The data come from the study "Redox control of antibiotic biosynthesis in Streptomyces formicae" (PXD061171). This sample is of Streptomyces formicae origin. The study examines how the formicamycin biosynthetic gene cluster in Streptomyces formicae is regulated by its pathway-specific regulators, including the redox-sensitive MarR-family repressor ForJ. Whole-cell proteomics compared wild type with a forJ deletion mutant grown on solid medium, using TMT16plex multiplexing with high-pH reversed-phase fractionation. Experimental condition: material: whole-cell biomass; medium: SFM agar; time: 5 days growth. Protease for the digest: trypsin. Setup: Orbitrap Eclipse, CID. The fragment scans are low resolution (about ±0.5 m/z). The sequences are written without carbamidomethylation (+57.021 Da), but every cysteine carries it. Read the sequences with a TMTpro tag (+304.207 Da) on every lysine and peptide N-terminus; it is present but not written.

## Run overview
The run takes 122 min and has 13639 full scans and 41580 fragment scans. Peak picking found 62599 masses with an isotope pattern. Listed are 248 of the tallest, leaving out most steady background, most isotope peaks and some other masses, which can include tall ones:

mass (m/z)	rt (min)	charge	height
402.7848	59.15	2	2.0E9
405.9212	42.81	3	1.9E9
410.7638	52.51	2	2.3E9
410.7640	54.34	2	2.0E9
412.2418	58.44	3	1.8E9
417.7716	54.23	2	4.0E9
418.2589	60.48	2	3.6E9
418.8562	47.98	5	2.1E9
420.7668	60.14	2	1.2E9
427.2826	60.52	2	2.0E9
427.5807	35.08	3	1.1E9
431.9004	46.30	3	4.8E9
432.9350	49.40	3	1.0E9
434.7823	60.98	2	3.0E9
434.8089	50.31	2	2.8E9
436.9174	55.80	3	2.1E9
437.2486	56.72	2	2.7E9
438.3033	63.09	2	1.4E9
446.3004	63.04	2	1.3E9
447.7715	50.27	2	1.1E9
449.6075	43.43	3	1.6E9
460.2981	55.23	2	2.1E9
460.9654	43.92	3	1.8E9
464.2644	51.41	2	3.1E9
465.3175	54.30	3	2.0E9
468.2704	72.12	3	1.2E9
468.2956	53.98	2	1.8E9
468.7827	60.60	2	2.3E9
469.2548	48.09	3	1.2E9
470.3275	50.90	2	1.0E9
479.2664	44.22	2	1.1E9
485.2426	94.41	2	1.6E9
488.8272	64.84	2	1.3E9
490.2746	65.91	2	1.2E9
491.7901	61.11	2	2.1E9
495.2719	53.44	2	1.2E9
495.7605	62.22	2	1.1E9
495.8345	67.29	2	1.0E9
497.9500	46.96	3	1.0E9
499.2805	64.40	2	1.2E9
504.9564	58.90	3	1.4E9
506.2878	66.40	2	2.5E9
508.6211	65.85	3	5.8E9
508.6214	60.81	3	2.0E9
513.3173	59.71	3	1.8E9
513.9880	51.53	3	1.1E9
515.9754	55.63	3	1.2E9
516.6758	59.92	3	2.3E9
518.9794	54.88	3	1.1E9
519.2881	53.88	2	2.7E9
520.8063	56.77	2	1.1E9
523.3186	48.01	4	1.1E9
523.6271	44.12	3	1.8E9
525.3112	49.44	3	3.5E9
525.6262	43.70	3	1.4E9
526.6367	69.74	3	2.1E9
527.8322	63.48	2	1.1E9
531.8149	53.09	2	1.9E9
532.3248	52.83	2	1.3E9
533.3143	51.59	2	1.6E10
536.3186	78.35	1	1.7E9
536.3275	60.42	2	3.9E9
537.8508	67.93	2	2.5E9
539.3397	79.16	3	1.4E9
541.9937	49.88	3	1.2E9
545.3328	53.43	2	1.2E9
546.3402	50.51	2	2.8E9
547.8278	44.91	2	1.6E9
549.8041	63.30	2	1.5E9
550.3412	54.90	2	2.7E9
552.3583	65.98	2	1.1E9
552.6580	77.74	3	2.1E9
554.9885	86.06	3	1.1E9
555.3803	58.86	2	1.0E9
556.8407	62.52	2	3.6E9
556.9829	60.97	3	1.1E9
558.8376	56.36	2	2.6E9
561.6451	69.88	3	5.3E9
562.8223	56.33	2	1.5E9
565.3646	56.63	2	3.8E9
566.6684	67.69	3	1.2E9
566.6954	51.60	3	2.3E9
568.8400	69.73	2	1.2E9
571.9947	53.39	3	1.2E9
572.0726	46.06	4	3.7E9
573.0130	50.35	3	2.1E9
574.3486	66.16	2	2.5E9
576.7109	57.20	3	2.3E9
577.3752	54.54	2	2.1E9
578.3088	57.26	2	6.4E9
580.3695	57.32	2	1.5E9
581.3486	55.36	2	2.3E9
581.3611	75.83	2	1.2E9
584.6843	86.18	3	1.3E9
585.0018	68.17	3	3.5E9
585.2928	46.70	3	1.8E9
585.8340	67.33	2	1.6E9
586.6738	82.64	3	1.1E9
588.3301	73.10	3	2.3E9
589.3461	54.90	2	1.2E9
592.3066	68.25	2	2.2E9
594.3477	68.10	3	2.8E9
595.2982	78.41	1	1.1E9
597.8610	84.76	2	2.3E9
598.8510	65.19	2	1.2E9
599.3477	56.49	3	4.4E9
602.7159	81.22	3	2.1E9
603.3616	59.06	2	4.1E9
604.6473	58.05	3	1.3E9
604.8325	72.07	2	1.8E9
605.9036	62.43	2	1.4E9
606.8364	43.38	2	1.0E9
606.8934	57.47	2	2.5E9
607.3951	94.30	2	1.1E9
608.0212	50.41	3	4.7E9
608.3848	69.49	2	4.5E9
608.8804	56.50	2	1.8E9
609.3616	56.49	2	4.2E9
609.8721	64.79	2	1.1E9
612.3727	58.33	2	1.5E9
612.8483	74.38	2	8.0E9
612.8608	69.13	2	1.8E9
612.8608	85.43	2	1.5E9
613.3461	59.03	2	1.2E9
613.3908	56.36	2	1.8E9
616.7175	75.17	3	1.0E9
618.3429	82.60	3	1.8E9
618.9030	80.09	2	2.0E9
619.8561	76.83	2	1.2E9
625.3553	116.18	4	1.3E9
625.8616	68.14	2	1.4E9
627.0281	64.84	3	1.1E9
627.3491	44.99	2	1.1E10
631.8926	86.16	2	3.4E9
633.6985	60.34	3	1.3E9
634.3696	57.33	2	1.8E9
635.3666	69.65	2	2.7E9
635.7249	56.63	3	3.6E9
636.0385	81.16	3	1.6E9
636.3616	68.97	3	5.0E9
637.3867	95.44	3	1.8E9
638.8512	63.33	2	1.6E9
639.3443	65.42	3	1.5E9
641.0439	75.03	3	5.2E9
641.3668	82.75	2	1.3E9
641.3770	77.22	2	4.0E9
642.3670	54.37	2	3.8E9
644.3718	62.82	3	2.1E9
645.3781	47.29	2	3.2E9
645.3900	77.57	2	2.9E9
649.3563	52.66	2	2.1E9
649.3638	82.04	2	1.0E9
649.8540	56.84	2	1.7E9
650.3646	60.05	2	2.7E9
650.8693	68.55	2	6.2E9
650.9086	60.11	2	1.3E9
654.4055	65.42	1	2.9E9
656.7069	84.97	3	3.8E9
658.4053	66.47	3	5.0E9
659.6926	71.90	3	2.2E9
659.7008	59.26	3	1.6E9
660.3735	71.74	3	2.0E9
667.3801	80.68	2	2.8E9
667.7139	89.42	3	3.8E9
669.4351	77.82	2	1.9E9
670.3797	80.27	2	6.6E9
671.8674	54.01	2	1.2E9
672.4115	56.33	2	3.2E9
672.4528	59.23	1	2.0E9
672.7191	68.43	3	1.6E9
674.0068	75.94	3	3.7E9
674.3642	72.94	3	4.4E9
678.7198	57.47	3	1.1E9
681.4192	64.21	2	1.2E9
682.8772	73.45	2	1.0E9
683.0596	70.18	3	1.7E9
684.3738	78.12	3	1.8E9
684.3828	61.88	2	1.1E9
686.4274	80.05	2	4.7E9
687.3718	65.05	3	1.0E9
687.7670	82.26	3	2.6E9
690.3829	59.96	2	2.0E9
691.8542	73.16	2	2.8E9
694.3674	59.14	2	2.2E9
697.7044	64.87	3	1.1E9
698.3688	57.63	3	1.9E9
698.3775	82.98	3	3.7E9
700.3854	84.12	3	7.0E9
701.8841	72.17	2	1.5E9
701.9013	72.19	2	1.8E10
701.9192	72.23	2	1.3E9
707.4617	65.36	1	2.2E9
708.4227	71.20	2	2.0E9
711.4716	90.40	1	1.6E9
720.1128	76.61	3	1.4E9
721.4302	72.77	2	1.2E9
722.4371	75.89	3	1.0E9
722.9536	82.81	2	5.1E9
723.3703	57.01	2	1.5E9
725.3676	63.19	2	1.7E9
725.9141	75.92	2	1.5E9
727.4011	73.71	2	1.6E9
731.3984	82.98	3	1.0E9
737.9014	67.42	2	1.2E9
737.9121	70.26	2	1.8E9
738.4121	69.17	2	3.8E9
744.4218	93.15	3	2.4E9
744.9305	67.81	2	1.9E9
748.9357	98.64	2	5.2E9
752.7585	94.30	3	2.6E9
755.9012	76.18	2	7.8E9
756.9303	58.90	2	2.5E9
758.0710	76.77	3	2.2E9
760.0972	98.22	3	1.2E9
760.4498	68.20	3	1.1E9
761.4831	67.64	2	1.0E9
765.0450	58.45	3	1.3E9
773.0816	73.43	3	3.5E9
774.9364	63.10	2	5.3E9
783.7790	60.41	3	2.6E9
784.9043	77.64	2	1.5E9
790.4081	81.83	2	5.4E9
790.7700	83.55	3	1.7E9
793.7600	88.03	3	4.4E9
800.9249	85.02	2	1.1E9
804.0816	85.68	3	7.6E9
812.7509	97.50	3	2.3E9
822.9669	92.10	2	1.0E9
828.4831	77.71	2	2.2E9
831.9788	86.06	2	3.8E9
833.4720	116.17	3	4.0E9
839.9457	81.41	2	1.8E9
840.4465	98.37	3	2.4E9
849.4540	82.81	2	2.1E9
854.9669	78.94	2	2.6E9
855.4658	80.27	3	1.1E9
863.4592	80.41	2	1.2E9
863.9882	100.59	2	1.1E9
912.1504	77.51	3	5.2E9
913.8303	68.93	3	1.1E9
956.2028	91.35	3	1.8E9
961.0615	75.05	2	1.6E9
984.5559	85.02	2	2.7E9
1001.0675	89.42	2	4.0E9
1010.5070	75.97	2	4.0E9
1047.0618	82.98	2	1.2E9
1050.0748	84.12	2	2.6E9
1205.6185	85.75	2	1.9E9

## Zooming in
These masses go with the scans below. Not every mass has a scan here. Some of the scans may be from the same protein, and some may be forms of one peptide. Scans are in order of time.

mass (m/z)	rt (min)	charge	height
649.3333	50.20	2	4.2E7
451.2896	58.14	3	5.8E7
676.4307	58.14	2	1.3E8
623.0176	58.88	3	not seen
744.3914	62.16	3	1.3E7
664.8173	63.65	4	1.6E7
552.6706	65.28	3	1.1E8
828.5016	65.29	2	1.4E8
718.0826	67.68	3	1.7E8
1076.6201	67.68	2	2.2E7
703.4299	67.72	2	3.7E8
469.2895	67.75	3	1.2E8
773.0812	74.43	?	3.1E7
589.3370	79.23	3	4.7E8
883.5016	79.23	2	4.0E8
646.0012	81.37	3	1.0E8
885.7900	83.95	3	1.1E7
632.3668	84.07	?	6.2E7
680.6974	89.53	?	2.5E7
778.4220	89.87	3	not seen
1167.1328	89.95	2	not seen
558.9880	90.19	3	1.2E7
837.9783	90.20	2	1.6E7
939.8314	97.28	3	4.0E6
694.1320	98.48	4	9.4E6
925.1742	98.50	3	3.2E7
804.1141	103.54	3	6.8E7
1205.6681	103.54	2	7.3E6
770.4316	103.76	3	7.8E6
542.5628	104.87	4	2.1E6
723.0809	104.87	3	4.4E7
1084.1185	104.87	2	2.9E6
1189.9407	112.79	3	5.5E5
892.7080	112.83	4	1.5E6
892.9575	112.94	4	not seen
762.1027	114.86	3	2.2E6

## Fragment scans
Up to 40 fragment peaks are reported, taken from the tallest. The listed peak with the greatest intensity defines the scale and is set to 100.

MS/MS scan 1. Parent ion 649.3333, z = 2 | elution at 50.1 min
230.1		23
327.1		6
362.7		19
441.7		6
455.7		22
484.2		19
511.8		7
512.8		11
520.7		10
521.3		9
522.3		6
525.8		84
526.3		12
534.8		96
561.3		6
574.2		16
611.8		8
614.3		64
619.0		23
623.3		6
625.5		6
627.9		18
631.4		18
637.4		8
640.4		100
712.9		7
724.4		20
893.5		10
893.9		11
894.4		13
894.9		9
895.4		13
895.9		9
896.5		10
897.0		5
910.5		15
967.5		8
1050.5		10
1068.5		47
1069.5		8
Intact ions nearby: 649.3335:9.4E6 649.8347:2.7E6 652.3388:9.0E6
Fragment assignments: 640.4 precursor-H2O²⁺, 534.8 b8²⁺, 525.8 b8-H2O²⁺, 1068.5 b8, 230.1 y3, 455.7 b6²⁺, 724.4 b5, 362.7 b5²⁺, 484.2 b7²⁺, 574.2 y6, 910.5 b6, 1050.5 b8-H2O, 1069.5 b8 iso1, 967.5 b7, 611.8 b10²⁺, 625.5 a4
Best hit: GGPHAWGTPGG
Match confidence: near certain, 99%

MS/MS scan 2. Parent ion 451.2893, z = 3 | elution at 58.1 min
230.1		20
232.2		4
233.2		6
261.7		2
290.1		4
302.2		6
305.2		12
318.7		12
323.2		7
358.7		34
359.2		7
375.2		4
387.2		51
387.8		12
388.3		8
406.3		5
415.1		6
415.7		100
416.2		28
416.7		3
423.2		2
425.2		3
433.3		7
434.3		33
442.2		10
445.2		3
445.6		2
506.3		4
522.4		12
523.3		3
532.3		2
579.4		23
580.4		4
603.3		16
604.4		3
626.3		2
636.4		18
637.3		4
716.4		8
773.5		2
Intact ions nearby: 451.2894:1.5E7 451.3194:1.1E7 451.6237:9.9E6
Fragment assignments: 415.7 b6²⁺, 387.2 b5²⁺, 358.7 b4²⁺, 434.3 y1-NH3, 579.4 y3, 636.4 y4, 603.3 b3, 522.4 y2, 318.7 y4²⁺, 442.2 b7-H2O²⁺, 716.4 b4, 433.3 y1-H2O, 637.3 y4 iso1, 375.2 y5²⁺, 290.1 y3²⁺, 580.4 y3 iso1, 604.4 b3 iso1, 523.3 y2 iso1, 261.7 y2²⁺, 773.5 b5, 532.3 b2
Best hit: VQALGGAK
Match confidence: near certain, 99%

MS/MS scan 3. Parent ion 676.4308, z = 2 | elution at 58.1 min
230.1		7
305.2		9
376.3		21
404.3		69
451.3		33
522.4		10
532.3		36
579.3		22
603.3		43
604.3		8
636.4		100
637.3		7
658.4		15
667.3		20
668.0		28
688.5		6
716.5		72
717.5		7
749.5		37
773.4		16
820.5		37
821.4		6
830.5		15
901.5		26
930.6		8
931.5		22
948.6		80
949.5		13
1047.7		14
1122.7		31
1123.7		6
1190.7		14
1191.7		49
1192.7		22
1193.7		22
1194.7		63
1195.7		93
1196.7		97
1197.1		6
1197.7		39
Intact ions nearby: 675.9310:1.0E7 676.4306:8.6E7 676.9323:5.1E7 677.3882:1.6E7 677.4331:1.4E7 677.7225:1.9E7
Same neutral mass as scan 2, in a different charge state and at about the same time. Shared peaks include scan 2's b2, b3, b4, b5, y2, y3 and y4.
Fragment assignments: 636.4 y4, 948.6 y7, 716.5 b4, 404.3 b1, 603.3 b3, 749.5 y5, 820.5 y6, 532.3 b2, 451.3 y1, 901.5 b7, 579.3 y3, 931.5 y7-NH3, 376.3 a1, 667.3 precursor-H2O²⁺, 773.4 b5, 830.5 b6, 949.5 y7 iso1, 522.4 y2, 604.3 b3 iso1, 930.6 y7-H2O, 717.5 b4 iso1, 637.3 y4 iso1, 688.5 a4, 821.4 y6 iso1
Best hit: VQALGGAK
Match confidence: near certain, 99%

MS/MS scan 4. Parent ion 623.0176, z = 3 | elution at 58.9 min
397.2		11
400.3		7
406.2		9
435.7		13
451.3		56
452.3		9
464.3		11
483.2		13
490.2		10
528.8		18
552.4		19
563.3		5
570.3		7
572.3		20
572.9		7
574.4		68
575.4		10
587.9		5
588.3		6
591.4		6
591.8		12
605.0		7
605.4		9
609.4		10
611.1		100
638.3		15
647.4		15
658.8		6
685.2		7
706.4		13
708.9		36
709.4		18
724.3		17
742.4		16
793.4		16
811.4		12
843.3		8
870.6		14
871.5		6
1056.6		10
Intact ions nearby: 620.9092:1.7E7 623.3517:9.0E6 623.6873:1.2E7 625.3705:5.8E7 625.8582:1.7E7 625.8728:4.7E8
Fragment assignments: 574.4 b3, 451.3 y1, 708.9 b13²⁺, 572.3 b10²⁺, 552.4 y2, 528.8 b9²⁺, 724.3 y4, 742.4 b5, 793.4 y5-H2O, 638.3 y11-H2O²⁺, 647.4 y11²⁺, 870.6 b7, 706.4 y4-H2O, 435.7 b7²⁺, 811.4 y5, 464.3 b8²⁺, 575.4 b3 iso1, 609.4 y3, 1056.6 b9, 490.2 y7-H2O²⁺, 406.2 y5²⁺, 452.3 y1 iso1, 400.3 b6²⁺, 591.4 y3-H2O, 871.5 b7 iso1, 658.8 b12²⁺
Best hit: GLVPAGAGESN(deam)GTK
Match confidence: near certain, 99%

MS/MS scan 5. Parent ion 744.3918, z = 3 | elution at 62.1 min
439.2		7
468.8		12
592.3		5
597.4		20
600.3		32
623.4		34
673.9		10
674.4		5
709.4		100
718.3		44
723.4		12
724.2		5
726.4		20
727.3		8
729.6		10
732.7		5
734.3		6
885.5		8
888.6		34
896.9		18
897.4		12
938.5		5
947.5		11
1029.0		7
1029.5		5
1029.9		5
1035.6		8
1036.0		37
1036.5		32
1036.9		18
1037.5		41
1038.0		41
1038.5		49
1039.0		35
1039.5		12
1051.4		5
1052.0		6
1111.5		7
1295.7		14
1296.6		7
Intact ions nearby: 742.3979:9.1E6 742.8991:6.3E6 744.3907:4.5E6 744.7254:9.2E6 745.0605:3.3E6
Fragment assignments: 726.4 y12²⁺, 896.9 b14²⁺, 1295.7 y11, 723.4 b11²⁺, 468.8 b6²⁺, 947.5 b15²⁺, 673.9 b10²⁺, 885.5 y7, 1296.6 y11 iso1, 1029.0 b16²⁺, 1111.5 y9, 439.2 y3, 592.3 b3, 938.5 b15-H2O²⁺
Best hit: SVTTSRPSPEVFAETYR
Match confidence: near certain, 99%

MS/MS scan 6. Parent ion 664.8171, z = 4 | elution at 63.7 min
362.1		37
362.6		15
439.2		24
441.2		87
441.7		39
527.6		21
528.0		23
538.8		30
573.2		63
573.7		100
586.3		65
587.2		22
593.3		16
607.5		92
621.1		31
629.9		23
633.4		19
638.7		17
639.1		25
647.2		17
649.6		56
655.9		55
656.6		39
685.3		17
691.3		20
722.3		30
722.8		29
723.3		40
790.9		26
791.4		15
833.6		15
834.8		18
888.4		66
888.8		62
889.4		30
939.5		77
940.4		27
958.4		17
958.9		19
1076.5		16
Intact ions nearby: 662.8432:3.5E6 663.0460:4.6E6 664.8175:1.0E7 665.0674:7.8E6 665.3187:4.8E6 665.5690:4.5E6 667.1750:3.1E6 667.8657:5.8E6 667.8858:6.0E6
Fragment assignments: 573.7 y14³⁺, 607.5 b8²⁺, 441.2 y7²⁺, 939.5 b6, 888.4 b13²⁺, 586.3 y4, 723.3 y5, 362.1 y5²⁺, 722.3 y12²⁺, 538.8 b7²⁺, 940.4 b6 iso1, 790.9 y13²⁺, 439.2 y3, 587.2 y4 iso1, 527.6 y13³⁺, 691.3 b16³⁺, 958.4 b15-H2O²⁺, 1076.5 b7
Best hit: DSLFGDHHIYGNDGTHFYTR
Match confidence: very likely, 90%

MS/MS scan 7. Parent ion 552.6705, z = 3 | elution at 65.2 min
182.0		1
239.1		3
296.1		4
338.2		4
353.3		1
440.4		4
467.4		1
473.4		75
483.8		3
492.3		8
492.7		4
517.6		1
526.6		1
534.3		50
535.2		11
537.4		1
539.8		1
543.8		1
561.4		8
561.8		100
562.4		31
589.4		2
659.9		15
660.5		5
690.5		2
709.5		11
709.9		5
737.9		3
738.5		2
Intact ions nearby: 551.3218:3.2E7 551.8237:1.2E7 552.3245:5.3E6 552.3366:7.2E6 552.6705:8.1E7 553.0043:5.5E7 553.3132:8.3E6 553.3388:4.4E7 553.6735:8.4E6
Fragment assignments: 561.8 b5²⁺, 534.3 y5 or y7²⁺, 659.9 b7²⁺, 709.5 b8²⁺, 561.4 a3, 338.2 y3, 239.1 y2, 483.8 y6²⁺, 737.9 b9²⁺, 690.5 b4, 589.4 b3
Best hit: ANVTKPVVGY
Match confidence: near certain, 99%

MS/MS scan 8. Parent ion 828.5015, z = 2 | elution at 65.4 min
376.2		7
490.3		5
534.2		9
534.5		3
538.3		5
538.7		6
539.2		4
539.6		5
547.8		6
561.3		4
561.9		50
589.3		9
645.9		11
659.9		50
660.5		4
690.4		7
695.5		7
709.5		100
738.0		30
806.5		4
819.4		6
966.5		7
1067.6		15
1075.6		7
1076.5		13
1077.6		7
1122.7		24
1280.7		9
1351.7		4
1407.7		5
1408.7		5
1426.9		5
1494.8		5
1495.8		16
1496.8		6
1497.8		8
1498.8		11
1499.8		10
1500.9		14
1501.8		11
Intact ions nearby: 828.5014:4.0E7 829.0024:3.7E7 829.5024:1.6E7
Same neutral mass as scan 7, at another charge and at about the same time. Shared peaks include scan 7's b3, b4, b5²⁺, b7²⁺, b8²⁺ and b9²⁺.
Fragment assignments: 709.5 b8²⁺, 561.9 b5²⁺, 659.9 b7²⁺, 738.0 b9²⁺, 1122.7 b5, 1067.6 y7, 589.3 b3, 1280.7 y9, 534.2 y5, 690.4 b4, 966.5 y6, 376.2 b1, 819.4 precursor-H2O²⁺, 490.3 b2, 561.3 a3, 534.5 y7²⁺
Best hit: ANVTKPVVGY
Match confidence: near certain, 99%

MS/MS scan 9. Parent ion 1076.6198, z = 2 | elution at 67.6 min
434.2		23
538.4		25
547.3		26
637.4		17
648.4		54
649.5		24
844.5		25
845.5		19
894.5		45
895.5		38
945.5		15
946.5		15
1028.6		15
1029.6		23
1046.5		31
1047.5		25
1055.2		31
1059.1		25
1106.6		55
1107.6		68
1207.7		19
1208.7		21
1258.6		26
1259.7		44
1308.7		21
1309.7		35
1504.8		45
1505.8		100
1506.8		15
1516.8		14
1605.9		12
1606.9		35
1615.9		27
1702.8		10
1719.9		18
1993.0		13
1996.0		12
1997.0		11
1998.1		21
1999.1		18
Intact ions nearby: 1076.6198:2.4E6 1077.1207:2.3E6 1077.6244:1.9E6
Fragment assignments: 1106.6 y8, 648.4 b3, 894.5 y6, 1504.8 y12, 1046.5 b7, 1258.6 b9, 547.3 b2, 844.5 b5, 1047.5 b7 iso1, 538.4 y2, 649.5 b3 iso1, 434.2 b1, 1029.6 b7-NH3, 1308.7 y10, 1207.7 y9, 637.4 y3, 1028.6 b7-H2O, 945.5 b6, 1605.9 y13
Best hit: EITPVTTPDGTVVSK
Match confidence: near certain, 99%

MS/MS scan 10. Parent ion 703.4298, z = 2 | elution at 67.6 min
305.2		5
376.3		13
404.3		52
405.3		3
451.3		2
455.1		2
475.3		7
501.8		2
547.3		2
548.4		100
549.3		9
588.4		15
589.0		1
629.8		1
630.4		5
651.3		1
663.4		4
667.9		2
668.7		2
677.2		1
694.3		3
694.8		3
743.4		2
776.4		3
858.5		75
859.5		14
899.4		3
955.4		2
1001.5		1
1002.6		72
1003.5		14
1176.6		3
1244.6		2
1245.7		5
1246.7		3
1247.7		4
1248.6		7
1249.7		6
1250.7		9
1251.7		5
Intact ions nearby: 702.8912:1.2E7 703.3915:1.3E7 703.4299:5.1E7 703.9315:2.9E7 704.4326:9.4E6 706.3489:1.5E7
Fragment assignments: 548.4 y2, 858.5 b5, 1002.6 y6, 404.3 b1, 859.5 b5 iso1, 1003.5 y6 iso1, 376.3 a1, 549.3 y2 iso1, 630.4 b3, 663.4 y3, 405.3 b1 iso1, 776.4 y4, 743.4 b4, 451.3 y1, 501.8 y6²⁺, 955.4 b6
Best hit: VPELDPK
Match confidence: near certain, 99%

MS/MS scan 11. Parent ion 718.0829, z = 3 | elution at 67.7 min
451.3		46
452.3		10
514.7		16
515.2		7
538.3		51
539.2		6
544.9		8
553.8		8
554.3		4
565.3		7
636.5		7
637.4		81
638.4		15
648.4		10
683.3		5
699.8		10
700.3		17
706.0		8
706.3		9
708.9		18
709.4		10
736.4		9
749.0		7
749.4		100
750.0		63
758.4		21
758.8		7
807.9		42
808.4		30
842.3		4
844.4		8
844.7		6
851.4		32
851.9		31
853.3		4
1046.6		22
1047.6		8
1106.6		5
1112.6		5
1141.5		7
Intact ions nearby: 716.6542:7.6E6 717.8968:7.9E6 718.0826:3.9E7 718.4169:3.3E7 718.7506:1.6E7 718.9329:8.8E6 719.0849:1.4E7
The same neutral mass as scan 9, at another charge and at about the same time. The peaks in common include scan 9's b3, b5, b7, y2, y3 and y8.
Fragment assignments: 749.4 b12-H2O²⁺, 637.4 y3, 538.3 y2, 451.3 y1, 807.9 b13²⁺, 851.4 b14²⁺, 1046.6 b7, 758.4 b12²⁺, 708.9 b11²⁺, 638.4 y3 iso1, 699.8 b11-H2O²⁺, 452.3 y1 iso1, 648.4 b3, 736.4 y4, 844.4 b5, 553.8 y8²⁺, 544.9 y8-H2O²⁺, 1047.6 b7 iso1, 539.2 y2 iso1, 1106.6 y8
Best hit: EITPVTTPDGTVVSK
Match confidence: near certain, 99%

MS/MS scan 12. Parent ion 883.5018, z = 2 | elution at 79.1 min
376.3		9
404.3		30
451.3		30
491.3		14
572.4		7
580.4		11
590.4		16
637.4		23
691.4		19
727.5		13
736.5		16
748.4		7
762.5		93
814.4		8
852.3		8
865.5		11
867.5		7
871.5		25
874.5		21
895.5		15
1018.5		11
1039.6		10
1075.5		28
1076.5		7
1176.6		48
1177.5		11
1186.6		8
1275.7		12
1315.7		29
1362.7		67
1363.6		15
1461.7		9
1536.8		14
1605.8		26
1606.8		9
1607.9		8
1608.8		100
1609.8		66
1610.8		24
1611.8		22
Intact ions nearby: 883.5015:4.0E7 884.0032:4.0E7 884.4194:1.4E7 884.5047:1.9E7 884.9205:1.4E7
Fragment assignments: 1362.7 y10, 1176.6 y8, 404.3 b1, 451.3 y1, 1315.7 b10, 1075.5 y7, 871.5 y5, 874.5 precursor-H2O²⁺, 691.4 b4, 590.4 b3, 895.5 b6, 1363.6 y10 iso1, 491.3 b2, 727.5 y3, 1275.7 y9, 1177.5 y8 iso1, 580.4 y2, 1018.5 y6, 1039.6 b8, 376.3 a1, 814.4 y4, 1186.6 b9, 1076.5 y7 iso1, 867.5 a6, 748.4 b5, 572.4 b3-H2O
Best hit: VSVTGFGSFEK
Match confidence: near certain, 99%

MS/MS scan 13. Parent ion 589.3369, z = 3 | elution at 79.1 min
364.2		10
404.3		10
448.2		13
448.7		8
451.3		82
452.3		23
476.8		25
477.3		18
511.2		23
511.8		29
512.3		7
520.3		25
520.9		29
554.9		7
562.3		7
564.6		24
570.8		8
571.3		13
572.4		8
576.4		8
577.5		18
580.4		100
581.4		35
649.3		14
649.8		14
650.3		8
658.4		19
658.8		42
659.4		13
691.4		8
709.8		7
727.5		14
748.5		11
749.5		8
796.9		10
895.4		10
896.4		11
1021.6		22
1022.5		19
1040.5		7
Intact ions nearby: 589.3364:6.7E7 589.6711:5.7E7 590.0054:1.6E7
The same neutral mass as scan 12, at another charge and at about the same time. The peaks in common include scan 12's b1, b4, b5, b6, y1, y2 and y3.
Fragment assignments: 580.4 y2, 451.3 y1, 658.8 b10²⁺, 581.4 y2 iso1, 520.3 b8²⁺, 476.8 b7²⁺, 452.3 y1 iso1, 1021.6 b8-H2O, 1022.5 b8-H2O iso1, 649.3 b10-H2O²⁺, 727.5 y3, 448.2 b6²⁺, 748.5 b5, 895.4 b6, 364.2 y3²⁺, 404.3 b1, 691.4 b4
Best hit: VSVTGFGSFEK
Match confidence: near certain, 99%

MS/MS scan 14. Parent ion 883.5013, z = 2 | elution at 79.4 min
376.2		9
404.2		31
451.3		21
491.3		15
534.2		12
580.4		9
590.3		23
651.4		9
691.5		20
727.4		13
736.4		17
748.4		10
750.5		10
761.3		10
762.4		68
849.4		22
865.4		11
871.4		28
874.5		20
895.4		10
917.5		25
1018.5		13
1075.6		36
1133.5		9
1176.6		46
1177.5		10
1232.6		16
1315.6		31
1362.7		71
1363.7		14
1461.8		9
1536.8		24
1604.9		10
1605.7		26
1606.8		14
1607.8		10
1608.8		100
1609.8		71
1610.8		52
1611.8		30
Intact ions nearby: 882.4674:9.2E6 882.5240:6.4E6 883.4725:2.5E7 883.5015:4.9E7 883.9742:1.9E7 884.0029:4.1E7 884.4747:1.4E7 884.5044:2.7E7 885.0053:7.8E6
The same neutral mass as scan 13, at another charge and at about the same time. Recurring here: scan 13's b1, b4, b5, b6, y1, y2 and y3.
Fragment assignments: 1362.7 y10, 1176.6 y8, 1075.6 y7, 404.2 b1, 1315.6 b10, 871.4 y5, 590.3 b3, 451.3 y1, 691.5 b4, 874.5 precursor-H2O²⁺, 491.3 b2, 1363.7 y10 iso1, 727.4 y3, 1018.5 y6, 1177.5 y8 iso1, 748.4 b5, 895.4 b6, 376.2 a1, 580.4 y2
Best hit: VSVTGFGSFEK
Match confidence: near certain, 99%

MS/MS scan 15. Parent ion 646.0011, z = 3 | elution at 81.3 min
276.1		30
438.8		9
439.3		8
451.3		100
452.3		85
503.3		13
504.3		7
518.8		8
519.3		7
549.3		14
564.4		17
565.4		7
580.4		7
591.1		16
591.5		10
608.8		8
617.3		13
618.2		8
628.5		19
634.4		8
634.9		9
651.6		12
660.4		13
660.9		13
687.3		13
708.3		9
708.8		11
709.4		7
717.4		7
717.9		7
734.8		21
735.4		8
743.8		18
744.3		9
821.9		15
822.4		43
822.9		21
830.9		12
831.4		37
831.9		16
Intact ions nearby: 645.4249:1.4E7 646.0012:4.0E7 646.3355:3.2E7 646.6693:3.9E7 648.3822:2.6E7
Fragment assignments: no ion series assigned
Best hit: unknown

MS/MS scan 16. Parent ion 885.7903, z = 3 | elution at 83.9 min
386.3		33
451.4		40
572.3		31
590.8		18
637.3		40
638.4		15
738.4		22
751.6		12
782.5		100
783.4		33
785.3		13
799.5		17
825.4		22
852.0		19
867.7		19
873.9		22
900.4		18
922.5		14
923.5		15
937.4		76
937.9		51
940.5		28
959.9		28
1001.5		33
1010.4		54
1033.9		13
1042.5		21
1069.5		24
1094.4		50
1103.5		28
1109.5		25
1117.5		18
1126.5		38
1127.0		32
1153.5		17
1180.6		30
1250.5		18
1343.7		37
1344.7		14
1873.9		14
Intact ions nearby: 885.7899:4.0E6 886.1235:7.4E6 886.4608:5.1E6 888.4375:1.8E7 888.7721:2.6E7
Fragment assignments: 782.5 y8, 937.4 b15²⁺, 1094.4 y22²⁺, 1126.5 b19-H2O²⁺, 1343.7 b10, 386.3 y4, 783.4 y8 iso1, 572.3 y6, 1180.6 b9, 940.5 y10, 1109.5 b8, 738.4 y14²⁺, 1042.5 b17²⁺, 923.5 y10-NH3, 1344.7 b10 iso1, 1873.9 b15, 922.5 y10-H2O, 751.6 b4
Best hit: YGILGATEAYDEQGTPLSVGGPR
Match confidence: very likely, 90%

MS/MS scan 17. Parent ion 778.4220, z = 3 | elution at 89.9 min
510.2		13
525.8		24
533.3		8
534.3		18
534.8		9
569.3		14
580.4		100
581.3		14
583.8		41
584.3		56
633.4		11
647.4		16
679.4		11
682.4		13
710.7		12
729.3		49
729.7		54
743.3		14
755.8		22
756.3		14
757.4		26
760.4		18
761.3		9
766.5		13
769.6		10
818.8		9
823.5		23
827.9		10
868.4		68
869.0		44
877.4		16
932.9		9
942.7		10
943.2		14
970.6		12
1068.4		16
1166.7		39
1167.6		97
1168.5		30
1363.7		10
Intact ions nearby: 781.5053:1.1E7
Fragment assignments: 580.4 y2, 1167.6 b8, 868.4 b14-H2O²⁺, 583.8 y8²⁺, 1166.7 y8, 1168.5 b8 iso1, 823.5 y5, 755.8 b11²⁺, 1068.4 b7, 877.4 b14²⁺, 581.3 y2 iso1, 766.5 y4, 682.4 b10²⁺, 970.6 y6, 679.4 y3, 827.9 b13²⁺, 1363.7 b10
Best hit: VDFDGTEVPVFGSVKE
Match confidence: very likely, 90%

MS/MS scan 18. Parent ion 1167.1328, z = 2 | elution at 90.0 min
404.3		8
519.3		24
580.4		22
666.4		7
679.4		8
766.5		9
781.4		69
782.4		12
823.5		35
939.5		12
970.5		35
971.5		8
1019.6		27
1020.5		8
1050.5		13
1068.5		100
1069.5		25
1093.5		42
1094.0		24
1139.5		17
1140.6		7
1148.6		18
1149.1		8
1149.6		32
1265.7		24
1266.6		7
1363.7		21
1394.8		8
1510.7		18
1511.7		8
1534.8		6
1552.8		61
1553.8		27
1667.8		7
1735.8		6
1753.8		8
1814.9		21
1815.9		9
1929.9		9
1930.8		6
The same neutral mass as scan 17, at another charge and at about the same time. The peaks in common include scan 17's b7, b10, y2, y3, y4, y5 and y6.
Fragment assignments: 1068.5 b7, 781.4 b4, 1552.8 y12, 1093.5 b15²⁺, 970.5 y6, 823.5 y5, 1149.6 b8-H2O, 1553.8 y12 iso1, 519.3 b2, 1265.7 y9, 580.4 y2, 1363.7 b10, 1814.9 y14, 1148.6 y8-H2O, 1510.7 b11, 1139.5 a8, 1050.5 b7-H2O, 939.5 b6, 782.4 b4 iso1, 1929.9 y15, 1815.9 y14 iso1, 766.5 y4, 1394.8 y10, 1753.8 b14, 1511.7 b11 iso1, 404.3 b1, 971.5 y6 iso1, 679.4 y3, 666.4 b3, 1667.8 y13, 1266.6 y9 iso1, 1534.8 y12-H2O, 1930.8 y15 iso1, 1735.8 b14-H2O
Best hit: VDFDGTEVPVFGSVKE
Match confidence: near certain, 99%

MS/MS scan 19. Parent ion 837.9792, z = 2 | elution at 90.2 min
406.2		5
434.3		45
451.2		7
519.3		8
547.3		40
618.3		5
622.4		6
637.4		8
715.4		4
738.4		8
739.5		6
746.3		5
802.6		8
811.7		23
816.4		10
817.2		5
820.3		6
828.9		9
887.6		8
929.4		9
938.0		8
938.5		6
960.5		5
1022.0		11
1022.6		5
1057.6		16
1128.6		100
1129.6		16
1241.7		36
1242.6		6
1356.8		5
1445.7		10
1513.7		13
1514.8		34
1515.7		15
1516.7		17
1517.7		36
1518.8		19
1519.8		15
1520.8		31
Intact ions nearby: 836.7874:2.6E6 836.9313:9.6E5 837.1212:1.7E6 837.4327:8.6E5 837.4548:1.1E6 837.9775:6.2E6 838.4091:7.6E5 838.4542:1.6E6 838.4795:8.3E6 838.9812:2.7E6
Fragment assignments: 1128.6 y10, 434.3 b1, 547.3 b2, 1241.7 y11, 1129.6 y10 iso1, 1057.6 b7, 816.4 b5, 828.9 precursor-H2O²⁺, 519.3 a2, 1242.6 y11 iso1, 746.3 y6, 817.2 b5 iso1, 406.2 a1, 1356.8 b9, 960.5 y8, 618.3 y5, 715.4 b4
Best hit: EIPATLQWISGR
Match confidence: near certain, 99%

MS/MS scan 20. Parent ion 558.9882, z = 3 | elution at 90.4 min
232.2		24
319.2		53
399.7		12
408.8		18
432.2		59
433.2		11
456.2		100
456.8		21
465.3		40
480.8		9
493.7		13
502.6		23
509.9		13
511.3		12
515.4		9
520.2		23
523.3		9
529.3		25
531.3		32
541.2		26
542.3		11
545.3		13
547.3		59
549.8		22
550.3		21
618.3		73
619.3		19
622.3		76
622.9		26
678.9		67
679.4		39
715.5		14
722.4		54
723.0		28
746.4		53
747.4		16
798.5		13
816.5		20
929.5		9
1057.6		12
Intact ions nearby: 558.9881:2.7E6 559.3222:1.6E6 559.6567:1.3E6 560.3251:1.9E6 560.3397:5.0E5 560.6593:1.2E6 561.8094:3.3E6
Same neutral mass as scan 19, at another charge and at about the same time. Shared peaks include that scan's b2, b4, b5, b7, y5 and y6.
Fragment assignments: 456.2 b6-H2O²⁺, 622.3 b8²⁺, 618.3 y5, 678.9 b9²⁺, 547.3 b2, 432.2 y4, 722.4 b10²⁺, 319.2 y3, 746.4 y6, 465.3 b6²⁺, 529.3 b2-H2O or b7²⁺, 232.2 y2, 816.5 b5, 619.3 y5 iso1, 408.8 b5²⁺, 747.4 y6 iso1, 715.5 b4, 798.5 b5-H2O, 1057.6 b7, 433.2 y4 iso1, 480.8 y8²⁺, 929.5 b6
Best hit: EIPATLQWISGR
Match confidence: near certain, 99%

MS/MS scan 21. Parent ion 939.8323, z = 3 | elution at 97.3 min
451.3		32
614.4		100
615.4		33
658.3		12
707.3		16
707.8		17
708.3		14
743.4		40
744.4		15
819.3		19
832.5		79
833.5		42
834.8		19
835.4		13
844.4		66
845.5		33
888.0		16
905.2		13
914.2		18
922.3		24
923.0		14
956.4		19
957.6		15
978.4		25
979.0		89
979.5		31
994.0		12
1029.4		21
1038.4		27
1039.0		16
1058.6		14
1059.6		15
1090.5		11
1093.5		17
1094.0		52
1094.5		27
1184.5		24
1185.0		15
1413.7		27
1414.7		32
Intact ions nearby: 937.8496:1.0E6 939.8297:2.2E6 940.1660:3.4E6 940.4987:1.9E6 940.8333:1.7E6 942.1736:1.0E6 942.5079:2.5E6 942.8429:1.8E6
Fragment assignments: 614.4 y2, 832.5 b4, 844.4 y4, 833.5 b4 iso1, 743.4 y3, 615.4 y2 iso1, 845.5 y4 iso1, 451.3 y1, 1038.4 b16²⁺, 1413.7 b10, 978.4 b15-H2O²⁺, 1184.5 b18²⁺, 1093.5 b17-H2O²⁺, 707.8 b10²⁺, 744.4 y3 iso1, 957.6 y5, 1058.6 y6, 994.0 y15²⁺, 658.3 b9²⁺
Best hit: WLDLPCGPAVSCVTLTEYK
Match confidence: very likely, 90%

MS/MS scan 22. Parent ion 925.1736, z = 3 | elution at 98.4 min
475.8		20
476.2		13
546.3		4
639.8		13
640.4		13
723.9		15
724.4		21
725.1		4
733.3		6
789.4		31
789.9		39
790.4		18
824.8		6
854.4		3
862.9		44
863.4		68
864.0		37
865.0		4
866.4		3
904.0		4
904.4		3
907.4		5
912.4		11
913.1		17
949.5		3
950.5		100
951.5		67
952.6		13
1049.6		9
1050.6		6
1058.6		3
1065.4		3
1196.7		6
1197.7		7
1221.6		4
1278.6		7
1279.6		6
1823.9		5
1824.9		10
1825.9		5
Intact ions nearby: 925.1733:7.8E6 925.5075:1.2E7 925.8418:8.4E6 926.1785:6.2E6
Fragment assignments: 950.5 y6, 863.4 b14²⁺, 951.5 y6 iso1, 789.9 b13²⁺, 475.8 y6²⁺, 723.9 b12-H2O²⁺, 639.8 b10²⁺, 912.4 b15²⁺, 1049.6 y7, 1278.6 b10, 1050.6 y7 iso1, 1196.7 y8, 1279.6 b10 iso1, 1823.9 b15, 1065.4 b8
Best hit: EAMEATGANVSVLFVPPAFSK
Match confidence: very likely, 90%

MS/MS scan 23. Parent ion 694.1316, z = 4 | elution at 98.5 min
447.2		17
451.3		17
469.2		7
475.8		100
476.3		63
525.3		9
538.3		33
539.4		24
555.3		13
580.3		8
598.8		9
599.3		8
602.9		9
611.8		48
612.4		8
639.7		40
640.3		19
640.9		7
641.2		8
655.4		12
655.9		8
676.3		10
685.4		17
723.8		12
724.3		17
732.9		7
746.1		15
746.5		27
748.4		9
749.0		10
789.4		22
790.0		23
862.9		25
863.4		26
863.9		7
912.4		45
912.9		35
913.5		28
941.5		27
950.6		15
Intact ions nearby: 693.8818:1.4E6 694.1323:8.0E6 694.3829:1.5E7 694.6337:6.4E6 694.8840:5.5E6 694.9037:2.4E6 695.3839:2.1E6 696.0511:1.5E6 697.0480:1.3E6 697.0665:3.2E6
The same neutral mass as scan 22, in a different charge state and at about the same time. Shared peaks include scan 22's b10²⁺, b15²⁺, y6 and y6²⁺.
Fragment assignments: 475.8 y6²⁺, 912.4 b15²⁺, 639.7 b10²⁺, 538.3 y2, 862.9 b14²⁺, 451.3 y1, 685.4 y3, 950.6 y6, 655.4 y9²⁺, 598.8 y8²⁺, 525.3 y7²⁺, 469.2 b6²⁺, 732.9 b12²⁺
Best hit: EAMEATGANVSVLFVPPAFSK
Match confidence: very likely, 90%

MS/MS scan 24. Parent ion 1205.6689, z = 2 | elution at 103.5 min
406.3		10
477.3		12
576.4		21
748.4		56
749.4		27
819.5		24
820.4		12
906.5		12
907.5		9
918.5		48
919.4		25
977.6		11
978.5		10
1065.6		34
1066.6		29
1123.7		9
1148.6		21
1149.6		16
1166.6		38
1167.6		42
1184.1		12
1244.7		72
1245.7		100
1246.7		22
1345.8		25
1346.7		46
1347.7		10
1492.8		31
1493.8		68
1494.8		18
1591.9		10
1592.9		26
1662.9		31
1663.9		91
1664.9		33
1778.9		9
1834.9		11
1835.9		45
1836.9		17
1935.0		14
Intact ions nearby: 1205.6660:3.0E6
Fragment assignments: 1245.7 b10-H2O, 1244.7 y12, 748.4 b5, 918.5 b7, 1166.6 b9, 1065.6 b8, 1492.8 y14, 1662.9 y16, 1066.6 b8 iso1, 749.4 b5 iso1, 919.4 b7 iso1, 1345.8 y13, 819.5 b6, 1246.7 b10-H2O iso1, 1148.6 b9-H2O, 576.4 b3, 1149.6 b9-H2O iso1, 820.4 b6 iso1, 477.3 b2, 906.5 y8, 1834.9 y18, 977.6 y9, 406.3 b1, 1591.9 y15
Best hit: TAVGDAVFTPGLAGLVLGEYR
Match confidence: near certain, 99%

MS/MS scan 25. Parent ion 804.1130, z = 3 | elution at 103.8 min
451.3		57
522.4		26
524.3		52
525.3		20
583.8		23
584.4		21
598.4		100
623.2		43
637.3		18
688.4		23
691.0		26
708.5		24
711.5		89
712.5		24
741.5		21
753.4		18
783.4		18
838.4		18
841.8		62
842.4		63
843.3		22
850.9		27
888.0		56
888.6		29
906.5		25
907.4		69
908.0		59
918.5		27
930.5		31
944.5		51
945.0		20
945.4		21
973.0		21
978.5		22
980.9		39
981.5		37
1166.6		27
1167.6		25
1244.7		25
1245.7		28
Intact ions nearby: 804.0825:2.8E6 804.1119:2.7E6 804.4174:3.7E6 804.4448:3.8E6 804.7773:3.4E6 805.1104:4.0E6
The same neutral mass as scan 24, at another charge and at about the same time. Shared peaks include scan 24's b7, b9, y8 and y12.
Fragment assignments: 888.0 b16²⁺, 524.3 y4, 944.5 b17²⁺, 623.2 y12²⁺ or b10-H2O²⁺, 1245.7 b10-H2O, 1166.6 b9, 918.5 b7, 1167.6 b9 iso1, 1244.7 y12, 906.5 y8, 708.5 b12-H2O²⁺, 583.8 b9²⁺, 973.0 b18²⁺, 525.3 y4 iso1, 753.4 b13²⁺, 637.3 y5, 838.4 b15²⁺
Best hit: TAVGDAVFTPGLAGLVLGEYR
Match confidence: very likely, 90%

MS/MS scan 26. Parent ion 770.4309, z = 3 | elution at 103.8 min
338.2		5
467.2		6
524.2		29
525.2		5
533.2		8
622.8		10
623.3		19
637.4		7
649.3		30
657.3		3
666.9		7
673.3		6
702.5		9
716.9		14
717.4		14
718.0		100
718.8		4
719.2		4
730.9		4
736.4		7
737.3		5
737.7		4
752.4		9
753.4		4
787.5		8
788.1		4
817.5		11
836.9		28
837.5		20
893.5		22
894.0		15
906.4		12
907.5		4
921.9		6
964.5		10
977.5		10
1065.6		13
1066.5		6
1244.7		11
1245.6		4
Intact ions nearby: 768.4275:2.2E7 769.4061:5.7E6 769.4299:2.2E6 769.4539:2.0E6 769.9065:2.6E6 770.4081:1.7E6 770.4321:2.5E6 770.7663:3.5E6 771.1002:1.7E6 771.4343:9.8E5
Relative to scan 25, this peptide measures about 101.05 Da lighter. The peaks in common include that scan's y4, y5, y8 and y12. Shifted by that mass, divided by the ion's charge: that scan's b7 to 817.5 (b6 here), b9 to 1065.6 (b8 here), b13²⁺ to 702.5 (b12²⁺ here).
Fragment assignments: 524.2 y4, 836.9 b15²⁺, 893.5 b16²⁺, 623.3 y12²⁺, 1065.6 b8, 906.4 y8, 817.5 b6, 1244.7 y12, 977.5 y9, 964.5 b7, 702.5 b12²⁺, 787.5 b14²⁺ or y15-H2O²⁺, 637.4 y5, 736.4 y6, 666.9 b11²⁺, 921.9 b17²⁺, 673.3 y13²⁺, 1066.5 b8 iso1, 467.2 y3, 525.2 y4 iso1, 338.2 y2, 907.5 y8 iso1, 730.9 b13²⁺, 1245.6 y12 iso1
Best hit: AVGDAVFTPGLAGLVLGEYR
Match confidence: near certain, 99%

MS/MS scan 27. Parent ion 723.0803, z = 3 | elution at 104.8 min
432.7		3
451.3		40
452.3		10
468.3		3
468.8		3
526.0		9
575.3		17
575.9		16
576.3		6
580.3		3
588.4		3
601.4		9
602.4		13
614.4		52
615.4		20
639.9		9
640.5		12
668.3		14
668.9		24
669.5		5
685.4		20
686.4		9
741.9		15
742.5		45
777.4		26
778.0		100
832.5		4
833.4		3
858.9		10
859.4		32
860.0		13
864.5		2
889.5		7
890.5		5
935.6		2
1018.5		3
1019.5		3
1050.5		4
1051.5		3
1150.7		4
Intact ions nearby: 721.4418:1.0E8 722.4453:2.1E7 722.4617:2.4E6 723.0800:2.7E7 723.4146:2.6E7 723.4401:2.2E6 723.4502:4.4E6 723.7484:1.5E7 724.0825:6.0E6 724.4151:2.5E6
Fragment assignments: 614.4 y2, 451.3 y1, 859.4 b13²⁺, 777.4 b12²⁺, 615.4 y2 iso1, 685.4 y3, 575.3 b8²⁺, 741.9 b11²⁺, 668.3 b10²⁺ or y3-NH3, 452.3 y1 iso1, 639.9 b9²⁺, 686.4 y3 iso1, 526.0 b7²⁺, 889.5 y5, 890.5 y5 iso1, 832.5 y4, 1050.5 b7, 1018.5 y6, 588.4 b3, 833.4 y4 iso1, 1019.5 y6 iso1, 1051.5 b7 iso1, 935.6 b6, 864.5 b5
Best hit: IAVYLADVEGFAYK
Match confidence: near certain, 99%

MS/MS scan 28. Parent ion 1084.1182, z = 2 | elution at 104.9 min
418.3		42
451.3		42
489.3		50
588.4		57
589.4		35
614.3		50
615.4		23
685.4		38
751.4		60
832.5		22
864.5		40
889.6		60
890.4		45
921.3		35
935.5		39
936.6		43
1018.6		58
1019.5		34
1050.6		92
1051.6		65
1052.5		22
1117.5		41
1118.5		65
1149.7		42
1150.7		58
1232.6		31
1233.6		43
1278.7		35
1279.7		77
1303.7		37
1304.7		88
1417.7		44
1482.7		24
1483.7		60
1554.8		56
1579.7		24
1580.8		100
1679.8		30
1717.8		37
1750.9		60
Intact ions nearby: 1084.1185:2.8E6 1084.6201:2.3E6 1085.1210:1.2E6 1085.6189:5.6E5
The same neutral mass as scan 27, at another charge and at about the same time. The peaks in common include scan 27's b6, b7, y1, y2, y3, y4, y5 and y6.
Fragment assignments: 1050.6 b7, 1051.6 b7 iso1, 889.6 y5, 751.4 b4, 1018.6 y6, 588.4 b3, 614.3 y2, 489.3 b2, 418.3 b1, 1149.7 b8, 451.3 y1, 1117.5 y7, 864.5 b5, 935.5 b6, 685.4 y3, 1303.7 y9, 1278.7 b9, 1019.5 y6 iso1, 1232.6 y8, 1579.7 y11, 1482.7 b11, 615.4 y2 iso1, 832.5 y4
Best hit: IAVYLADVEGFAYK
Match confidence: near certain, 99%

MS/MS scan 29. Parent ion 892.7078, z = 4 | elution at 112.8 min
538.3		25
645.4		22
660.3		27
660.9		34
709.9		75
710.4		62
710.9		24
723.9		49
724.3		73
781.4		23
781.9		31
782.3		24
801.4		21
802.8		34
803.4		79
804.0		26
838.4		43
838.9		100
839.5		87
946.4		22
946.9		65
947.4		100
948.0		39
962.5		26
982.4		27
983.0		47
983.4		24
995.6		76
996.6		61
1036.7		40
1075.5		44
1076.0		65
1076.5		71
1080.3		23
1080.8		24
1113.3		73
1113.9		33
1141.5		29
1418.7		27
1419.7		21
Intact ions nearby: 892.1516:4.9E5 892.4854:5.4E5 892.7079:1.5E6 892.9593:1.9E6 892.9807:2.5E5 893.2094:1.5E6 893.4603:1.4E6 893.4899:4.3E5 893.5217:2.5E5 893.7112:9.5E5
Fragment assignments: 947.4 y19²⁺, 838.9 y17²⁺, 995.6 y10, 1076.0 y21²⁺, 996.6 y10 iso1, 723.9 y15²⁺, 983.0 y20²⁺, 781.9 y16²⁺, 1418.7 b11, 660.3 b10²⁺, 962.5 b7, 538.3 b8²⁺, 645.4 b4-H2O, 1419.7 b11 iso1
Best hit: TSAVDALIDEVWADTDDPPADAPAALQALVGR
Match confidence: very likely, 90%

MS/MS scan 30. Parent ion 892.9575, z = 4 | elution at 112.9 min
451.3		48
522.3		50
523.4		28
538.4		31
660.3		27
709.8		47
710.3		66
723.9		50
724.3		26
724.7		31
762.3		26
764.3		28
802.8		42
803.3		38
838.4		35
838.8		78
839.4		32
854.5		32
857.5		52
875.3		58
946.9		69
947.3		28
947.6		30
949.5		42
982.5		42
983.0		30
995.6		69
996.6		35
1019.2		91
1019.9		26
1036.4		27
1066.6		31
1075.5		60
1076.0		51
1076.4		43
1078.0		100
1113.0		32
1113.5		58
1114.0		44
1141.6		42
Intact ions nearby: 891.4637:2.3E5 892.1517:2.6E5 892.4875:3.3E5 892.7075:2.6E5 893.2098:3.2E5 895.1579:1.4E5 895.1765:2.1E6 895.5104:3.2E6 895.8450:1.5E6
Fragment assignments: 838.8 y17²⁺, 995.6 y10, 946.9 y19²⁺, 1076.0 y21²⁺, 982.5 y20²⁺, 996.6 y10 iso1, 1066.6 y11, 660.3 b10²⁺, 724.3 y15²⁺
Best hit: TSAVDALIDEVWADTDDPPADAPAALQALVGR at M+1
Match confidence: toss-up, 60%

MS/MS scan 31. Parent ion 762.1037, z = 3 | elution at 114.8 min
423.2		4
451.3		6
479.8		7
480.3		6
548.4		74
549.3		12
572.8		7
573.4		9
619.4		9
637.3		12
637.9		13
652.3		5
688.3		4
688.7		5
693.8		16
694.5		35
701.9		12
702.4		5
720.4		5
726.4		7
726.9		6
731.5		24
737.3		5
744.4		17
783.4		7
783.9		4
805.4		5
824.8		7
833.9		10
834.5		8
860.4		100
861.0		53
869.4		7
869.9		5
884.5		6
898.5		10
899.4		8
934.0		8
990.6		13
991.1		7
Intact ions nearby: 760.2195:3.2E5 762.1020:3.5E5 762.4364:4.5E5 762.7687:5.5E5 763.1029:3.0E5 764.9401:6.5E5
Fragment assignments: 693.8 b11²⁺, 990.6 b17²⁺, 637.3 b10²⁺, 898.5 y9, 834.5 b14²⁺, 783.4 y8-H2O, 688.3 y7
Best hit: AAVVEAIDAEIPLAVVITEG
Match confidence: toss-up, 60%

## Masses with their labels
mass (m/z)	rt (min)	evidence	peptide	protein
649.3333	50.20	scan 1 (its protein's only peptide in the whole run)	GGPHAWGTPGG	Uncharacterized protein (A0A291QLJ9) (rests on one peptide)
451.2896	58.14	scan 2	VQALGGAK	methylmalonate-semialdehyde dehydrogenase (CoA acylating) (A0A291Q7Y1)
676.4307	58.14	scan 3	VQALGGAK	methylmalonate-semialdehyde dehydrogenase (CoA acylating) (A0A291Q7Y1)
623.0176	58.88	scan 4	GLVPAGAGESN(deam)GTK	RNA polymerase sigma factor (A0A291QEY1)
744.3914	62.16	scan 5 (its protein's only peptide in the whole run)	SVTTSRPSPEVFAETYR	DUF194, DegV family (A0A291Q8F6) (rests on one peptide)
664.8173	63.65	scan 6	DSLFGDHHIYGNDGTHFYTR	methylmalonate-semialdehyde dehydrogenase (CoA acylating) (A0A291Q7Y1)
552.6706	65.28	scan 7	ANVTKPVVGY	sucD
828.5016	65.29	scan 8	ANVTKPVVGY	sucD
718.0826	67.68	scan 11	EITPVTTPDGTVVSK	3-ketoacyl-CoA thiolase, Acetyl-CoA acetyltransferase (A0A291Q9Z2)
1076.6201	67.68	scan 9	EITPVTTPDGTVVSK	3-ketoacyl-CoA thiolase, Acetyl-CoA acetyltransferase (A0A291Q9Z2)
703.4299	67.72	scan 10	VPELDPK	3-ketoacyl-CoA thiolase, Acetyl-CoA acetyltransferase (A0A291Q9Z2)
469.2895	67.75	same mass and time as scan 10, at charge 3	VPELDPK	3-ketoacyl-CoA thiolase, Acetyl-CoA acetyltransferase (A0A291Q9Z2)
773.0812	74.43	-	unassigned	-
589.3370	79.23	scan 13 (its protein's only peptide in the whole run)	VSVTGFGSFEK	DNA-binding protein HU 2 (A0A291QGC7) (rests on one peptide)
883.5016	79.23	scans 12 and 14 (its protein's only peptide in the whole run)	VSVTGFGSFEK	DNA-binding protein HU 2 (A0A291QGC7) (rests on one peptide)
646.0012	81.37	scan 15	unassigned	-
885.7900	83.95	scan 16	YGILGATEAYDEQGTPLSVGGPR	Signal transduction response regulator / Tetratricopeptide repeat-containing protein (A0A291QB55)
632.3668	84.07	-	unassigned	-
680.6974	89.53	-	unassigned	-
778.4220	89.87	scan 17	VDFDGTEVPVFGSVKE	sucD
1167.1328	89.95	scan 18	VDFDGTEVPVFGSVKE	sucD
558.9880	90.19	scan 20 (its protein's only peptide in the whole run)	EIPATLQWISGR	Putative esterase (A0A291QD22) (rests on one peptide)
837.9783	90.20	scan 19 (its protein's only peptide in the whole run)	EIPATLQWISGR	Putative esterase (A0A291QD22) (rests on one peptide)
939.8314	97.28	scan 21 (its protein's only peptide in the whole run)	WLDLPCGPAVSCVTLTEYK	Uncharacterized protein (A0A291QBG3) (rests on one peptide)
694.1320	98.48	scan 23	EAMEATGANVSVLFVPPAFSK	sucD
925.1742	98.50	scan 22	EAMEATGANVSVLFVPPAFSK	sucD
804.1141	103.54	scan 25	TAVGDAVFTPGLAGLVLGEYR	Putative two-component system response regulator (A0A291Q5W1)
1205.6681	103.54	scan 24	TAVGDAVFTPGLAGLVLGEYR	Putative two-component system response regulator (A0A291Q5W1)
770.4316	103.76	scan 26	AVGDAVFTPGLAGLVLGEYR	Putative two-component system response regulator (A0A291Q5W1)
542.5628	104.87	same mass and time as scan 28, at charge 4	IAVYLADVEGFAYK	RNA polymerase sigma factor (A0A291QEY1)
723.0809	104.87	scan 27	IAVYLADVEGFAYK	RNA polymerase sigma factor (A0A291QEY1)
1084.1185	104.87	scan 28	IAVYLADVEGFAYK	RNA polymerase sigma factor (A0A291QEY1)
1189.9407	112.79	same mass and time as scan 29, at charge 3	TSAVDALIDEVWADTDDPPADAPAALQALVGR	Signal transduction response regulator / Tetratricopeptide repeat-containing protein (A0A291QB55)
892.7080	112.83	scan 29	TSAVDALIDEVWADTDDPPADAPAALQALVGR	Signal transduction response regulator / Tetratricopeptide repeat-containing protein (A0A291QB55)
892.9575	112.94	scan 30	TSAVDALIDEVWADTDDPPADAPAALQALVGR at M+1 (uncertain)	Signal transduction response regulator / Tetratricopeptide repeat-containing protein (A0A291QB55), if the peptide is right
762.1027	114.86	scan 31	AAVVEAIDAEIPLAVVITEG (uncertain)	sucD, if the peptide is right

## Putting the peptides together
- Scans 2, 3 and 6: 2 peptides of methylmalonate-semialdehyde dehydrogenase (CoA acylating) (KY5_2882c, A0A291Q7Y1). These scans cover residues 245-252 and 455-474 of its 500 residues.
- Scans 4, 27 and 28: 2 peptides of RNA polymerase sigma factor (KY5_5342, A0A291QEY1). These scans cover residues 216-229 and 265-278 of its 282 residues.
- Scans 7, 8, 17, 18, 22 and 23: 3 peptides of Succinate--CoA ligase [ADP-forming] subunit alpha (sucD, A0A291QEC2). These scans cover residues 48-83 and 228-237 of its 294 residues. Scan 31 may belong here too.
- Scans 9, 10 and 11: 2 peptides of 3-ketoacyl-CoA thiolase, Acetyl-CoA acetyltransferase (KY5_3277, A0A291Q9Z2). These scans cover residues 42-48 and 213-227 of its 405 residues.
- Scans 16 and 29: 2 peptides of Signal transduction response regulator / Tetratricopeptide repeat-containing protein (KY5_3854c, A0A291QB55). These scans cover residues 3-25 and 40-71 of its 1133 residues. Scan 30 may belong here too.
- Scans 24, 25 and 26: 2 peptides of Putative two-component system response regulator (KY5_2103c, A0A291Q5W1). These scans cover residues 155-175 of its 256 residues.